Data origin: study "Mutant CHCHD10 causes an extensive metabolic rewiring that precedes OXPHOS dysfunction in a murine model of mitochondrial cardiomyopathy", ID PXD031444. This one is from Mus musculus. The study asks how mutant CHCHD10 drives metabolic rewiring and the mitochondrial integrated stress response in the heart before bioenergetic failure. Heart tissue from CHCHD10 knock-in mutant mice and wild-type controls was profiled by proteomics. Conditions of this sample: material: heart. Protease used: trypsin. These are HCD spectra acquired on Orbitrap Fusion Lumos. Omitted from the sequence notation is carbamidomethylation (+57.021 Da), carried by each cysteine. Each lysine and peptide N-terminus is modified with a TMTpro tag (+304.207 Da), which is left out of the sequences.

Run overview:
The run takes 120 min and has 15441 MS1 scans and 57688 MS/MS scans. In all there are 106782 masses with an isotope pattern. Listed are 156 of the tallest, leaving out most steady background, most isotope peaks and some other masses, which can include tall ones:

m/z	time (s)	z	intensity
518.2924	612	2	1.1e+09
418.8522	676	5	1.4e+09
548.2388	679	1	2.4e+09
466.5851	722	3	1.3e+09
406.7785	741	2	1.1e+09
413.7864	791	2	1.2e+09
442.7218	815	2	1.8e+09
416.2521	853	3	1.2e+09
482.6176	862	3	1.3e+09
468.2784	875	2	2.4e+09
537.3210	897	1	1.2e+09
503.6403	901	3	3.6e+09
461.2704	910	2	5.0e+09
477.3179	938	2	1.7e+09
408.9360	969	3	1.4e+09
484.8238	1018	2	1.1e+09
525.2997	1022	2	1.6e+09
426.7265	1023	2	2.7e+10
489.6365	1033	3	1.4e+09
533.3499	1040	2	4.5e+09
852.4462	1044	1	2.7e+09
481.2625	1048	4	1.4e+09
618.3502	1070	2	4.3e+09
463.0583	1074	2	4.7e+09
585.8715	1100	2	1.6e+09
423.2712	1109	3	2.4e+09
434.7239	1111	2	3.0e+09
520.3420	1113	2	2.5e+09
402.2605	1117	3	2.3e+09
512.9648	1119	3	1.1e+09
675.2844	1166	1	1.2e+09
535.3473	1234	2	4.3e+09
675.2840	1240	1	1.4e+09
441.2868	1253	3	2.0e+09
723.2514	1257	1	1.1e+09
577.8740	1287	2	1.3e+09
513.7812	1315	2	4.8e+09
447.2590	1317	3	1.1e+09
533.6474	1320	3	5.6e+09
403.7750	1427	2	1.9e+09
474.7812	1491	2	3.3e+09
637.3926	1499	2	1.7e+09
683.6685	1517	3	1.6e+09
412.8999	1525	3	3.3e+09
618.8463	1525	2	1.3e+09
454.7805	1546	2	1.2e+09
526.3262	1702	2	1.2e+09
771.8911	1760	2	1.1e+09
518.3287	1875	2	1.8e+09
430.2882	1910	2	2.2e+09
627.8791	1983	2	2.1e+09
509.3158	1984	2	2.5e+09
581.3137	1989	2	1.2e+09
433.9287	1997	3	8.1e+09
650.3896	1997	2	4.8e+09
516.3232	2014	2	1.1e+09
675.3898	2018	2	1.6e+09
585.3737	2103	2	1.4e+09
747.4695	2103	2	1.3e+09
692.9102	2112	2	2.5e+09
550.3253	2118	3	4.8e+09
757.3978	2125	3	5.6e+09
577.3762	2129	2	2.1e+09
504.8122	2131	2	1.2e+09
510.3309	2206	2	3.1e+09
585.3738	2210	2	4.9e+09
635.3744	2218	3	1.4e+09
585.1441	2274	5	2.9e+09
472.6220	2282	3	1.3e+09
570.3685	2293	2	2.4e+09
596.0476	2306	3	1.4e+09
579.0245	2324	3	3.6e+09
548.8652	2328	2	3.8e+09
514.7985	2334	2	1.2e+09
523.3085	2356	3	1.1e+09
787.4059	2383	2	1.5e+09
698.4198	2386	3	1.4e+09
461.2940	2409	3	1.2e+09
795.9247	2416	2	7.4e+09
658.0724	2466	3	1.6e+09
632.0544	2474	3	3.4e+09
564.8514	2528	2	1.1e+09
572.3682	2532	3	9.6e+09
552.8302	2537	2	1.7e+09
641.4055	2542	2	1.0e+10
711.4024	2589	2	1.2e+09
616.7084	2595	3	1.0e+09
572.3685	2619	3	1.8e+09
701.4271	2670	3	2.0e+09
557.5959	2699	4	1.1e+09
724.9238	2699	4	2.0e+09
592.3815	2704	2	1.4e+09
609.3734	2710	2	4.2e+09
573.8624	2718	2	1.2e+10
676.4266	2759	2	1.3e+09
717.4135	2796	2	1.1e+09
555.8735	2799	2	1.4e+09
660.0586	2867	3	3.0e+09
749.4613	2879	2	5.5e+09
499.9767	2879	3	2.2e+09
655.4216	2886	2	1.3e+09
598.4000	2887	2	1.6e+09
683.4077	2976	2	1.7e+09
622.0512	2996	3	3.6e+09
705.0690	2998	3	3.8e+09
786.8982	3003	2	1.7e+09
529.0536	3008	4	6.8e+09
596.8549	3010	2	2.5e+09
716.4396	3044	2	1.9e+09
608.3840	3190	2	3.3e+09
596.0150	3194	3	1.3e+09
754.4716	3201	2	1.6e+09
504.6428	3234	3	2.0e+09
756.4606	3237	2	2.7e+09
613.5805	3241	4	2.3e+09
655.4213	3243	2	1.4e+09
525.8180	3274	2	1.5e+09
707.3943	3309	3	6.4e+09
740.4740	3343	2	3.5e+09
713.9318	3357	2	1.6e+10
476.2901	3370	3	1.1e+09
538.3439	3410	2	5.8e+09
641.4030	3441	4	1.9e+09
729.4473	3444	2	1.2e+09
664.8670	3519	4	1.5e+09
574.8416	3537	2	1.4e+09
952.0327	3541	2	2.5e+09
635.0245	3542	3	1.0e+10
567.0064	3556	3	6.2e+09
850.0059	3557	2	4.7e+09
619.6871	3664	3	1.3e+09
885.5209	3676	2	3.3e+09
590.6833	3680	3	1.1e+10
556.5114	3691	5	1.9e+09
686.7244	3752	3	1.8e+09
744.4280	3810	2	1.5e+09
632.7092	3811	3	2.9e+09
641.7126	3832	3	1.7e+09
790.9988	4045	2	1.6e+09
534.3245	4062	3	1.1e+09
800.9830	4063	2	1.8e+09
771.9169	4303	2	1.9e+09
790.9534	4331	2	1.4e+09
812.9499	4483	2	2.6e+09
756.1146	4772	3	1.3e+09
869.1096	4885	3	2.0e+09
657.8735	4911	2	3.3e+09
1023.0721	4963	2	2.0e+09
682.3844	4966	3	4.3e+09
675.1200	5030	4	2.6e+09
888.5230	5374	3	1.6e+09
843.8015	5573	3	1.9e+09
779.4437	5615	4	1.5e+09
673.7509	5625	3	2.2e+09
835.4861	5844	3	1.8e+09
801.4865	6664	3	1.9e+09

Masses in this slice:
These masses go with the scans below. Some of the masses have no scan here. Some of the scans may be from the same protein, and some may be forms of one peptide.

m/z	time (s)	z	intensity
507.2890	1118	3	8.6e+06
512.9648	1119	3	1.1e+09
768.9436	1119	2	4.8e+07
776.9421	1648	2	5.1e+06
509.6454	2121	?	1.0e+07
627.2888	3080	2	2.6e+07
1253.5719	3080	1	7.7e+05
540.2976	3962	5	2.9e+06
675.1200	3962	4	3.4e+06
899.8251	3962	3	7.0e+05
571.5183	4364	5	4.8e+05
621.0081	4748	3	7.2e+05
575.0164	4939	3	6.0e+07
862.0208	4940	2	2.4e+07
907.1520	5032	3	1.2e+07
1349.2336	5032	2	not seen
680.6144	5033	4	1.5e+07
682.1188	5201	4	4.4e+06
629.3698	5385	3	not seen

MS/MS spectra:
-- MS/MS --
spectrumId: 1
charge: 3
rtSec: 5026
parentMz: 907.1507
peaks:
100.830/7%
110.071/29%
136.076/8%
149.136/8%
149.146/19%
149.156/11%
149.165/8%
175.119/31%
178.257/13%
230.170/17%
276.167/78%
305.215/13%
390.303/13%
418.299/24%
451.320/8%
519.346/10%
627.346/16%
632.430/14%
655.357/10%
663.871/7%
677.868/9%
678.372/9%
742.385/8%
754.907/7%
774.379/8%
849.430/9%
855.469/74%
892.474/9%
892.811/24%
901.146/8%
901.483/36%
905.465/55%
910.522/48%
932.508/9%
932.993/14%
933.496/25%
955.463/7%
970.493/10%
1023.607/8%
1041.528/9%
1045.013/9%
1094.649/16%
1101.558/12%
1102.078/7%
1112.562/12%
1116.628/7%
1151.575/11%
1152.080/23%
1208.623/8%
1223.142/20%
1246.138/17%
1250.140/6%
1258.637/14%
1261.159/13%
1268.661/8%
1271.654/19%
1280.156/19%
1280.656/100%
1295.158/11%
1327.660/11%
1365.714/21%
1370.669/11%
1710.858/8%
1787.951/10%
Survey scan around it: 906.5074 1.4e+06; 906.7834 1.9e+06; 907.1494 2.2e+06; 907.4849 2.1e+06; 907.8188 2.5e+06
Identified fragments: 175.12 y1, 276.17 y2, 655.36 y5, 742.39 y6, 855.47 y7, 970.49 y8, 1041.53 y9, 1112.56 y10, 1268.66 y12, 1365.71 y13, 1787.95 y17, 1151.58 y21(2+), 418.30 b1, 519.35 b2, 632.43 b3, 932.51 b5, 1116.63 b7, 627.35 b8(2+), 677.87 b9(2+), 754.91 b11(2+), 932.99 b15(2+), 390.30 a1, 901.15 precursor-H2O(3+), 901.48 precursor-NH3(3+), 110.07 immonium H, 136.08 immonium Y, 305.22 whole tag, 678.37 b9(2+) isotope, 933.50 b15(2+) isotope, 1152.08 y21(2+) isotope
Best hit: LTLYDIAHTPGVAADLSHIETR and a sodium ion in place of a proton (+21.982 Da), position not fixed by the fragments
Confidence in the match: 0.90

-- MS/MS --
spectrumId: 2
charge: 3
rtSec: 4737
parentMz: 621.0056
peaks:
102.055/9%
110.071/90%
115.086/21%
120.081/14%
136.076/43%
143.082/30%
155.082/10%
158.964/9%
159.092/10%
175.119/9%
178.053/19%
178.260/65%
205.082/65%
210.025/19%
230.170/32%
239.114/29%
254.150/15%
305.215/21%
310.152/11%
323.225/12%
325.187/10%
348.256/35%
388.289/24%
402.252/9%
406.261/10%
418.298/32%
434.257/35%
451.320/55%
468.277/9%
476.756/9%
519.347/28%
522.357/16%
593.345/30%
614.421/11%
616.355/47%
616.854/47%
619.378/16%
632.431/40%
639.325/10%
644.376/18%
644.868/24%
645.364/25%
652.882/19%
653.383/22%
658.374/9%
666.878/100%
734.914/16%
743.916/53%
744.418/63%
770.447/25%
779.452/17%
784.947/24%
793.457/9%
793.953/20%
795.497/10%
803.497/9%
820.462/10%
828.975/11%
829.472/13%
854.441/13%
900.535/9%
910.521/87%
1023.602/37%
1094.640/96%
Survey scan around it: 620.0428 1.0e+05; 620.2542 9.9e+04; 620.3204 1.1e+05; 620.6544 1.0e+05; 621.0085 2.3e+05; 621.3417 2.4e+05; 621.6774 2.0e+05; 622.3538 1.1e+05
Compared with scan 1, this peptide measures about 858.44 Da lighter. Recurring here: scan 1's b1, b2 and b3.
Identified fragments: 205.08 y2, 418.30 b1, 519.35 b2, 632.43 b3, 795.50 b4, 910.52 b5, 1023.60 b6, 1094.64 b7, 616.36 b8(2+), 666.88 b9(2+), 743.92 b11(2+), 793.46 b12(2+), 828.98 b13(2+), 614.42 b3-H2O, 734.91 b11-H2O(2+), 115.09 int. AA-CO, 143.08 int. AA, 155.08 int. PG, 239.11 int. HT, 254.15 int. PGV, 310.15 int. AHT, 325.19 int. PGVA, 110.07 immonium H, 136.08 immonium Y, 305.22 whole tag, 616.85 b8(2+) isotope, 744.42 b11(2+) isotope, 829.47 b13(2+) isotope
Best hit: LTLYDIAHTPGVAAD
Confidence in the match: 0.99

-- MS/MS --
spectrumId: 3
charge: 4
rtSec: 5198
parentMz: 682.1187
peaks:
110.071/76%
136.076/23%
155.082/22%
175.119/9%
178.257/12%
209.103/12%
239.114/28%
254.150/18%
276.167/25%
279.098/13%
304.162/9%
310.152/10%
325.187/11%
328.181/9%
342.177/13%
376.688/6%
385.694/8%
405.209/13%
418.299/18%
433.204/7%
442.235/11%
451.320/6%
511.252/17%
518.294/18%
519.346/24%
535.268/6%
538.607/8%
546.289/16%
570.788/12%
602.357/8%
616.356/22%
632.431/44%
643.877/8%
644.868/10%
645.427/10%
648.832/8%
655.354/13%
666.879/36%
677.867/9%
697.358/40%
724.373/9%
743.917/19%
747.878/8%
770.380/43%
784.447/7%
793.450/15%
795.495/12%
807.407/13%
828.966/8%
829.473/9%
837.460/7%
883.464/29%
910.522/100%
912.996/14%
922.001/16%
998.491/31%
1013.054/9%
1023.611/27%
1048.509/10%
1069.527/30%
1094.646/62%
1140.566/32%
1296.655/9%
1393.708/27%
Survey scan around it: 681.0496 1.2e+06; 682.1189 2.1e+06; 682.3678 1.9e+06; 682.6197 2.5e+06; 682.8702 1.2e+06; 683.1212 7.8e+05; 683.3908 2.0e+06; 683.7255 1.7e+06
Compared with scan 1, this peptide measures about 6.02 Da heavier. Shared peaks include scan 1's b1, b2, b3, y1, y2 and y5.
Identified fragments: 175.12 y1, 276.17 y2, 405.21 y3, 518.29 y4, 655.35 y5, 328.18 y5(2+), 770.38 y6, 385.69 y6(2+), 883.46 y7, 442.24 y7(2+), 998.49 y8, 1069.53 y9, 535.27 y9(2+), 1140.57 y10, 570.79 y10(2+), 1296.66 y12, 648.83 y12(2+), 1393.71 y13, 697.36 y13(2+), 747.88 y14(2+), 418.30 b1, 519.35 b2, 632.43 b3, 795.50 b4, 910.52 b5, 1023.61 b6, 1094.65 b7, 616.36 b8(2+), 666.88 b9(2+), 743.92 b11(2+), 793.45 b12(2+), 828.97 b13(2+), 922.00 b15(2+), 376.69 y6-H2O(2+), 807.41 y15-H2O(2+), 784.45 b12-H2O(2+), 913.00 b15-H2O(2+), 677.87 precursor-NH3(4+), 155.08 int. PG, 209.10 int. AH, 239.11 int. HT, 254.15 int. PGV, 279.10 int. YD, 310.15 int. AHT, 325.19 int. PGVA, 511.25 int. PGVAAD, 110.07 immonium H, 136.08 immonium Y, 829.47 b13(2+) isotope
Best hit: LTLYDIAHTPGVAADLS[+27.9949]HIETR
Confidence in the match: 0.90

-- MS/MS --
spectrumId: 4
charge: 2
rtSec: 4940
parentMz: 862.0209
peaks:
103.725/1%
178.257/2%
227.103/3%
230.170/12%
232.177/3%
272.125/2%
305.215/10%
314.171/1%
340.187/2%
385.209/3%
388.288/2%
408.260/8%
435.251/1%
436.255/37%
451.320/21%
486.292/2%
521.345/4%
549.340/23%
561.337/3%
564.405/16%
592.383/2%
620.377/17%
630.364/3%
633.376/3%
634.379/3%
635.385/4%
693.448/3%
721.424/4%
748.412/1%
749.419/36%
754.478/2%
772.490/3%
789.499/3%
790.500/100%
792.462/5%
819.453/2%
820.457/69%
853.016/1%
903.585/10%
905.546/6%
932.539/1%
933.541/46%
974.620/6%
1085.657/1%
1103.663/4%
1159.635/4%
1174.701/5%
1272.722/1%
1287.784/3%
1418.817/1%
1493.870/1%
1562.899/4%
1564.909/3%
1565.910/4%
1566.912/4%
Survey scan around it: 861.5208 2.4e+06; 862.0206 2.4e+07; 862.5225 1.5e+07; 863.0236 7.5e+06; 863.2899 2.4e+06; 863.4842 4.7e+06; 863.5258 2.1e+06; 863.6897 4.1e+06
Identified fragments: 451.32 y1, 564.41 y2, 693.45 y3, 790.50 y4, 903.59 y5, 974.62 y6, 1103.66 y7, 1174.70 y8, 1287.78 y9, 436.26 b1, 549.34 b2, 620.38 b3, 749.42 b4, 820.46 b5, 933.54 b6, 1159.64 b8, 1272.72 b9, 772.49 y4-H2O, 1085.66 y7-H2O, 635.39 y9-H2O(2+), 408.26 a1, 521.35 a2, 592.38 a3, 721.42 a4, 792.46 a5, 905.55 a6, 853.02 precursor-H2O(2+), 227.10 int. PE, 272.13 int. AEA, 314.17 int. IAE, 340.19 int. IPE, 385.21 int. IAEA, 305.22 whole tag
Best hit: MIAEAIPELK
Confidence in the match: 0.99

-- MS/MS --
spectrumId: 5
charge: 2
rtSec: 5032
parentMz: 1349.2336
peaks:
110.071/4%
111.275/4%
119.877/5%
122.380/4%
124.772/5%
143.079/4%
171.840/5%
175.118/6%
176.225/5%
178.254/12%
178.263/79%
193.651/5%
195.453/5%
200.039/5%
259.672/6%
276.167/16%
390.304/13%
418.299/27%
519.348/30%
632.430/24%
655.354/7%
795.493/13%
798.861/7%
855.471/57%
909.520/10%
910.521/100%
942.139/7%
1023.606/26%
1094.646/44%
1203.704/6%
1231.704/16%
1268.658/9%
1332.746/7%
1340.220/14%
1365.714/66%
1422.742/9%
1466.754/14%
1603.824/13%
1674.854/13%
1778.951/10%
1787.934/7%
Compared with scan 1, the neutral mass is about 21.98 Da lighter. Recurring here: scan 1's b3, y1, y2, y5, y7, y12, y13 and y17. Moved by the same mass: scan 1's b5 to 910.52, b7 to 1094.65.
Identified fragments: 175.12 y1, 276.17 y2, 655.35 y5, 855.47 y7, 1268.66 y12, 1365.71 y13, 1466.75 y14, 1603.82 y15, 1674.85 y16, 1787.93 y17, 418.30 b1, 519.35 b2, 632.43 b3, 795.49 b4, 910.52 b5, 1023.61 b6, 1094.65 b7, 1231.70 b8, 1332.75 b9, 390.30 a1, 1203.70 a8, 1340.22 precursor-H2O(2+), 110.07 immonium H
Best hit: LTLYDIAHTPGVAADLSHIETR
Confidence in the match: 0.99

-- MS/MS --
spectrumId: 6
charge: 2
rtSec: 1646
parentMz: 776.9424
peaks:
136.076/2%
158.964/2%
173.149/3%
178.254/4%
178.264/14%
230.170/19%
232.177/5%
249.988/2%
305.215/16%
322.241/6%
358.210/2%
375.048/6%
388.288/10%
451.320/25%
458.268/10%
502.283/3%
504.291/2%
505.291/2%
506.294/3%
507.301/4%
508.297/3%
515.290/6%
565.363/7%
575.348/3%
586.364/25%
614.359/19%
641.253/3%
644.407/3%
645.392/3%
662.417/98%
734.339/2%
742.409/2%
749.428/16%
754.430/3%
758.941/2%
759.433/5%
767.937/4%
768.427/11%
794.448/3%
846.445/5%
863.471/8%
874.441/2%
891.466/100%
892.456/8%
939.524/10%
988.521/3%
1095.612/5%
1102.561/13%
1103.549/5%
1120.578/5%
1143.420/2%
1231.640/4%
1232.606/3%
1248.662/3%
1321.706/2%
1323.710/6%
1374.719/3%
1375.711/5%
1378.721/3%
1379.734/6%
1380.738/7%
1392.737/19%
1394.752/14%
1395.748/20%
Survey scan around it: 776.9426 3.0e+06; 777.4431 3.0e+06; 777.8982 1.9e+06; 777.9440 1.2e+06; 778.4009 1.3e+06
Identified fragments: 451.32 y1, 565.36 y2, 662.42 y3, 939.52 y5, 1095.61 y7, 458.27 b1, 515.29 b2, 614.36 b3, 891.47 b5, 988.52 b6, 1102.56 b7, 644.41 y3-H2O, 645.39 y3-NH3, 759.43 y4-NH3, 874.44 b5-NH3, 586.36 a3, 863.47 a5, 767.94 precursor-H2O(2+), 768.43 precursor-NH3(2+), 136.08 immonium Y, 305.22 whole tag
Best hit: H[+15.9949]GVYNPNK
Confidence in the match: 0.90

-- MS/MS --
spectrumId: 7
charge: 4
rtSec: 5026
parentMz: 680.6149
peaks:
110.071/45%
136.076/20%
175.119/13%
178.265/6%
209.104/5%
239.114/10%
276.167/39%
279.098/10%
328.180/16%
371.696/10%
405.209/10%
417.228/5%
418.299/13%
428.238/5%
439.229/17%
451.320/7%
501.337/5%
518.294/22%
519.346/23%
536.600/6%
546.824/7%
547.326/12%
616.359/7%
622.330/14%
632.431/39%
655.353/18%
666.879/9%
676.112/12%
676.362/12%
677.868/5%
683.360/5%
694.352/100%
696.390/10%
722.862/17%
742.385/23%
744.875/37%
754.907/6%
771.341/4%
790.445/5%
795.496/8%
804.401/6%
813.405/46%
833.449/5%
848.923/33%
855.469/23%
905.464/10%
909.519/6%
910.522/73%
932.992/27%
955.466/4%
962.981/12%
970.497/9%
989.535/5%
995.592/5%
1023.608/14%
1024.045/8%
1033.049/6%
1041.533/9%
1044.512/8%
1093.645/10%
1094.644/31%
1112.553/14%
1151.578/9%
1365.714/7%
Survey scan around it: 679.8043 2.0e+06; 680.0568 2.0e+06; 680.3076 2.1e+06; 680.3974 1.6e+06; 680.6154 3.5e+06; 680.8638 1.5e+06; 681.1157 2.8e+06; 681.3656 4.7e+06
Identified fragments: none
Best hit: unknown

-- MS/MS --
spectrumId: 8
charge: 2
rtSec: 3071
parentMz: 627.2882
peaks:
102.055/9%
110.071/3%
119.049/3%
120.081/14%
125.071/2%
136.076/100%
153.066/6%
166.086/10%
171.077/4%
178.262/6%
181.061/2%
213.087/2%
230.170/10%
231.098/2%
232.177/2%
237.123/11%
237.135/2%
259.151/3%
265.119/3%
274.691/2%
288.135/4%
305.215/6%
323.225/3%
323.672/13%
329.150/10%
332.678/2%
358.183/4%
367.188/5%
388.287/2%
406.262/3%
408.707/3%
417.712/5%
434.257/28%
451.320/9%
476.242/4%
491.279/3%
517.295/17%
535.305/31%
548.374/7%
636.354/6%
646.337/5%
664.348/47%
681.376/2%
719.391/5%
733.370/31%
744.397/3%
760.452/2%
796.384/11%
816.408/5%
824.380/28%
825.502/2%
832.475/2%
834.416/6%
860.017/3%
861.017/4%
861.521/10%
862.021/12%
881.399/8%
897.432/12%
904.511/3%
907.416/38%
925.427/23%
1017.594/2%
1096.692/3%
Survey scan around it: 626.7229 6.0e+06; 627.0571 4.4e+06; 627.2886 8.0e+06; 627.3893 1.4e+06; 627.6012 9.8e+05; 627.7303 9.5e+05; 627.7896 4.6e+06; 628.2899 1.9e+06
Identified fragments: 166.09 y1, 329.15 y2, 434.26 b1, 535.31 b2, 664.35 b3, 824.38 b4, 925.43 b5, 517.30 b2-H2O, 646.34 b3-H2O, 907.42 b5-H2O, 406.26 a1, 636.35 a3, 796.38 a4, 897.43 a5, 213.09 int. TE-H2O, 231.10 int. TE, 237.12 int. TY-CO, 265.12 int. TY, 102.06 immonium E, 120.08 immonium F, 136.08 immonium Y, 305.22 whole tag
Best hit: ETECTYF
Confidence in the match: 0.99

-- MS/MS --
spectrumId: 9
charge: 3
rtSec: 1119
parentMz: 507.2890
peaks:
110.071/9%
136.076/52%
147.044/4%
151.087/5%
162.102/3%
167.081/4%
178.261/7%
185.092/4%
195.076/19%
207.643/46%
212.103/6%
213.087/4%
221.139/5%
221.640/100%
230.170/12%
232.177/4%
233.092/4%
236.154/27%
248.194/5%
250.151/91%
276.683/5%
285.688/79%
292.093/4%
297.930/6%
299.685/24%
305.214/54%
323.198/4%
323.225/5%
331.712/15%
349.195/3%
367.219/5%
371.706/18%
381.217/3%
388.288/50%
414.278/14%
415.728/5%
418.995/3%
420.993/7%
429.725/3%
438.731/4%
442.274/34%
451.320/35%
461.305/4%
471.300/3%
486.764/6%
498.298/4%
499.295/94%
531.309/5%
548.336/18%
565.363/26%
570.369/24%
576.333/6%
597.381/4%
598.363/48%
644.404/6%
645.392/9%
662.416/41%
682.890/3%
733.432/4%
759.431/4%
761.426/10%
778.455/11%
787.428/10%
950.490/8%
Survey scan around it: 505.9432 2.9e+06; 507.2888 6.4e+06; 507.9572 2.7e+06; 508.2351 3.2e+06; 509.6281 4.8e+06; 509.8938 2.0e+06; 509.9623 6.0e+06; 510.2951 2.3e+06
Identified fragments: none
Best hit: unidentified

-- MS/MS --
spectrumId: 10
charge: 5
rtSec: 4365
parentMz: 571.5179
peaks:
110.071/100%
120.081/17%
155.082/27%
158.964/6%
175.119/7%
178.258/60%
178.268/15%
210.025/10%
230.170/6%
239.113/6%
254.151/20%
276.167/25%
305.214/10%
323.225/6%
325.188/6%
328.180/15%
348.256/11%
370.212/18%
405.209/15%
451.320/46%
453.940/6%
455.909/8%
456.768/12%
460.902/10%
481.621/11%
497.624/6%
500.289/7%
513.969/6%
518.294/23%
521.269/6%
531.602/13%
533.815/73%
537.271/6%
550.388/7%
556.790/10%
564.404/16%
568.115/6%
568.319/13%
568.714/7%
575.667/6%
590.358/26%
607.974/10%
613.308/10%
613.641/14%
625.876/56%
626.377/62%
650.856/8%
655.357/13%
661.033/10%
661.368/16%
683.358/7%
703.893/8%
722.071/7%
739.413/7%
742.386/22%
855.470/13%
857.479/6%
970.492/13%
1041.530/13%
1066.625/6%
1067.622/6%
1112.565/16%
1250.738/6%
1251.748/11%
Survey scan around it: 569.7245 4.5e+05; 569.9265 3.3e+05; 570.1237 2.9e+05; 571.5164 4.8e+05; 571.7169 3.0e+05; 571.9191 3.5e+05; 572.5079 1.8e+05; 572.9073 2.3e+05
Compared with scan 5, this peptide measures about 156.10 Da heavier. Recurring here: that scan's y1, y2, y5 and y7. Shifted by that mass: scan 5's b5 to 1066.63 (b6 here), b7 to 1250.74 (b8 here).
Identified fragments: 175.12 y1, 276.17 y2, 405.21 y3, 518.29 y4, 655.36 y5, 328.18 y5(2+), 742.39 y6, 855.47 y7, 970.49 y8, 1041.53 y9, 521.27 y9(2+), 1112.57 y10, 556.79 y10(2+), 683.36 y13(2+), 455.91 y13(3+), 1066.63 b6, 533.82 b6(2+), 590.36 b7(2+), 1250.74 b8, 625.88 b8(2+), 500.29 y4-H2O, 568.12 precursor-NH3(5+), 155.08 int. PG, 239.11 int. HT, 254.15 int. PGV, 325.19 int. PGVA, 110.07 immonium H, 305.21 whole tag, 568.32 precursor-NH3(5+) isotope, 626.38 b8(2+) isotope, 1067.62 b6 isotope
Best hit: RLTLYDIAHTPGVAADLSHIETR
Confidence in the match: 0.99

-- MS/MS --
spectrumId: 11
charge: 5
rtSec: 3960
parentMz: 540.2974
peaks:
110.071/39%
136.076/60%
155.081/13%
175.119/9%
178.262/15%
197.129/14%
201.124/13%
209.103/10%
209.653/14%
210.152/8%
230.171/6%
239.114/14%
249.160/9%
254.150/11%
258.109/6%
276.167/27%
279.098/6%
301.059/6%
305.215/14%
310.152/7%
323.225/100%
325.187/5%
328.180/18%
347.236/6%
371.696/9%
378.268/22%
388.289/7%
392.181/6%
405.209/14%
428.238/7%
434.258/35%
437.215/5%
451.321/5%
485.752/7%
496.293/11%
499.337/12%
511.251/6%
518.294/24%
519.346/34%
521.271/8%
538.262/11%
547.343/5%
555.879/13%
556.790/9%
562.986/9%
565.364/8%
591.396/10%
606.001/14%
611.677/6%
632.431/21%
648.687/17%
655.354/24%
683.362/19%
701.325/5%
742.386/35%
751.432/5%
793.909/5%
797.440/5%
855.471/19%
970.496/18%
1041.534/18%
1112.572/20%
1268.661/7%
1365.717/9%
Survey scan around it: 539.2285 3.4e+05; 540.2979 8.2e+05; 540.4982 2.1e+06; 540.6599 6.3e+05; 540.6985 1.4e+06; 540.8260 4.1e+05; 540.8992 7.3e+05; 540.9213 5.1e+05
Same neutral mass as scan 5, in a different charge state, but 18 min earlier. Shared peaks include that scan's b2, b3, y1, y2, y5, y7, y12 and y13.
Identified fragments: 175.12 y1, 276.17 y2, 405.21 y3, 518.29 y4, 655.35 y5, 328.18 y5(2+), 742.39 y6, 371.70 y6(2+), 855.47 y7, 428.24 y7(2+), 970.50 y8, 485.75 y8(2+), 1041.53 y9, 521.27 y9(2+), 1112.57 y10, 556.79 y10(2+), 1268.66 y12, 1365.72 y13, 683.36 y13(2+), 519.35 b2, 632.43 b3, 155.08 int. PG, 201.12 int. LS, 209.10 int. AH, 239.11 int. HT, 254.15 int. PGV, 258.11 int. AAD, 279.10 int. YD, 310.15 int. AHT, 325.19 int. PGVA, 392.18 int. LYD, 437.22 int. DIAH, 511.25 int. PGVAAD, 110.07 immonium H, 136.08 immonium Y, 305.22 whole tag
Best hit: LTLYDIAHTPGVAADLSHIETR
Confidence in the match: 0.99

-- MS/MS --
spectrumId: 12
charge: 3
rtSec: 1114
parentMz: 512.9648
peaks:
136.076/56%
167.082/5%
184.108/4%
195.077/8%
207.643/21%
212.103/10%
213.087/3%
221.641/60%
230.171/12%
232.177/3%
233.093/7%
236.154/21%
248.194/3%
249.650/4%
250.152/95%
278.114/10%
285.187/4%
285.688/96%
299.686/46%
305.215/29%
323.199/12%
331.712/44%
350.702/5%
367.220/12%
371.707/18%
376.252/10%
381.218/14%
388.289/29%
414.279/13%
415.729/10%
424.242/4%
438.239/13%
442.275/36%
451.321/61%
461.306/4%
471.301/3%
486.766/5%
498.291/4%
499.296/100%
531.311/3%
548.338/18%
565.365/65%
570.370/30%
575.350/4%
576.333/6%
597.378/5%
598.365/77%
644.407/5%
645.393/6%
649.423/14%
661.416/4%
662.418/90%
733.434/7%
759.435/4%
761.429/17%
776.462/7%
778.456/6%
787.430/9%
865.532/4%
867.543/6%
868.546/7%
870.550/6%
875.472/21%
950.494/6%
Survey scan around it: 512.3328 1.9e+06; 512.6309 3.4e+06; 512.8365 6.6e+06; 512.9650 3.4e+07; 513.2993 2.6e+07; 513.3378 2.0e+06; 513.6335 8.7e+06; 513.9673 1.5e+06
Compared with scan 6, this peptide measures about 16.00 Da lighter. Recurring here: scan 6's y1, y2 and y3. Shifted by that mass: scan 6's b1 to 442.28, b2 to 499.30, b3 to 598.37, b5 to 875.47.
Identified fragments: 451.32 y1, 565.37 y2, 662.42 y3, 331.71 y3(2+), 776.46 y4, 442.28 b1, 221.64 b1(2+), 499.30 b2, 250.15 b2(2+), 598.37 b3, 299.69 b3(2+), 761.43 b4, 381.22 b4(2+), 875.47 b5, 438.24 b5(2+), 486.77 b6(2+), 548.34 y2-NH3, 644.41 y3-H2O, 645.39 y3-NH3, 323.20 y3-NH3(2+), 759.44 y4-NH3, 414.28 a1, 471.30 a2, 570.37 a3, 733.43 a4, 184.11 int. NP-CO, 212.10 int. NP, 278.11 int. YN, 136.08 immonium Y, 305.22 whole tag
Best hit: HGVYNPNK
Confidence in the match: 0.99

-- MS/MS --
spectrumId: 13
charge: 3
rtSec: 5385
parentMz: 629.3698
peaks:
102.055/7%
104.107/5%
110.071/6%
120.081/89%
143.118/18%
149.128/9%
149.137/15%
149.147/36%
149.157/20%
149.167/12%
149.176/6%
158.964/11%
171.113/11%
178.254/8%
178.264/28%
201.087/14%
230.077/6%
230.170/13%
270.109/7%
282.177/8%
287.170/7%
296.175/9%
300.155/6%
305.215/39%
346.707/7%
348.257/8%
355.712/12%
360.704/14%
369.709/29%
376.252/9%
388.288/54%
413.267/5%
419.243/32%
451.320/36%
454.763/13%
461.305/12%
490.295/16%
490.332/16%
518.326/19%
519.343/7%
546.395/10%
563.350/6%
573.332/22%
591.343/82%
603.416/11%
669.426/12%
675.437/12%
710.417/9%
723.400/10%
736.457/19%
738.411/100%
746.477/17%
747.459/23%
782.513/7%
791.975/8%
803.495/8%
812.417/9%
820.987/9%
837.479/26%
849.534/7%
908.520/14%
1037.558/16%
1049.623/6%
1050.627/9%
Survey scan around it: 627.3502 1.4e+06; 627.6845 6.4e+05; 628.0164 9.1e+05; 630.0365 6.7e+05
Identified fragments: 736.46 y4, 849.53 y5, 1049.62 y7, 376.25 b1, 490.30 b2, 591.34 b3, 738.41 b4, 837.48 b5, 908.52 b6, 1037.56 b7, 791.98 b9(2+), 573.33 b3-H2O, 348.26 a1, 563.35 a3, 710.42 a4, 300.16 int. VAE, 603.42 int. LKG, 675.44 int. ELK, 746.48 int. AELK, 102.06 immonium E, 120.08 immonium F, 305.22 whole tag
Best hit: ANTFVAELKGLD
Confidence in the match: 0.99

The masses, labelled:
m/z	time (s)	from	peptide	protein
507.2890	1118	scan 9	unlabelled	-
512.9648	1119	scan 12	HGVYNPNK	Mdh2
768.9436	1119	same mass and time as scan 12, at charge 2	HGVYNPNK	Mdh2
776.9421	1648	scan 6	H[+15.9949]GVYNPNK	Mdh2
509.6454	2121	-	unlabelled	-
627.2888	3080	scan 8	ETECTYF	Mdh2
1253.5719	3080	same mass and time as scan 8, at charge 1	ETECTYF	Mdh2
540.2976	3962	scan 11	LTLYDIAHTPGVAADLSHIETR	Mdh2
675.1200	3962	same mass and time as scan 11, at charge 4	LTLYDIAHTPGVAADLSHIETR	Mdh2
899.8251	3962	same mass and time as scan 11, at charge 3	LTLYDIAHTPGVAADLSHIETR	Mdh2
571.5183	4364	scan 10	RLTLYDIAHTPGVAADLSHIETR	Mdh2
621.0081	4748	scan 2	LTLYDIAHTPGVAAD	Mdh2
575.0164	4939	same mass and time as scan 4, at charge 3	MIAEAIPELK	Mdh2
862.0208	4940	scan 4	MIAEAIPELK	Mdh2
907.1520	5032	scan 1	LTLYDIAHTPGVAADLSHIETR with a sodium ion in place of a proton (+21.982 Da); the site is not settled	Mdh2
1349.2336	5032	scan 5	LTLYDIAHTPGVAADLSHIETR	Mdh2
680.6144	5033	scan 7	unlabelled	-
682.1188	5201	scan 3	LTLYDIAHTPGVAADLS[+27.9949]HIETR	Mdh2
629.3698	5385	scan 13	ANTFVAELKGLD	Mdh2

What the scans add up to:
- Scans 1, 2, 3, 4, 5, 6, 8, 10, 11, 12 and 13: 7 peptides of Malate dehydrogenase, mitochondrial (Mdh2, P08249). These scans cover residues 52-74, 158-165, 177-188, 282-288 and 315-324 of its 338 residues.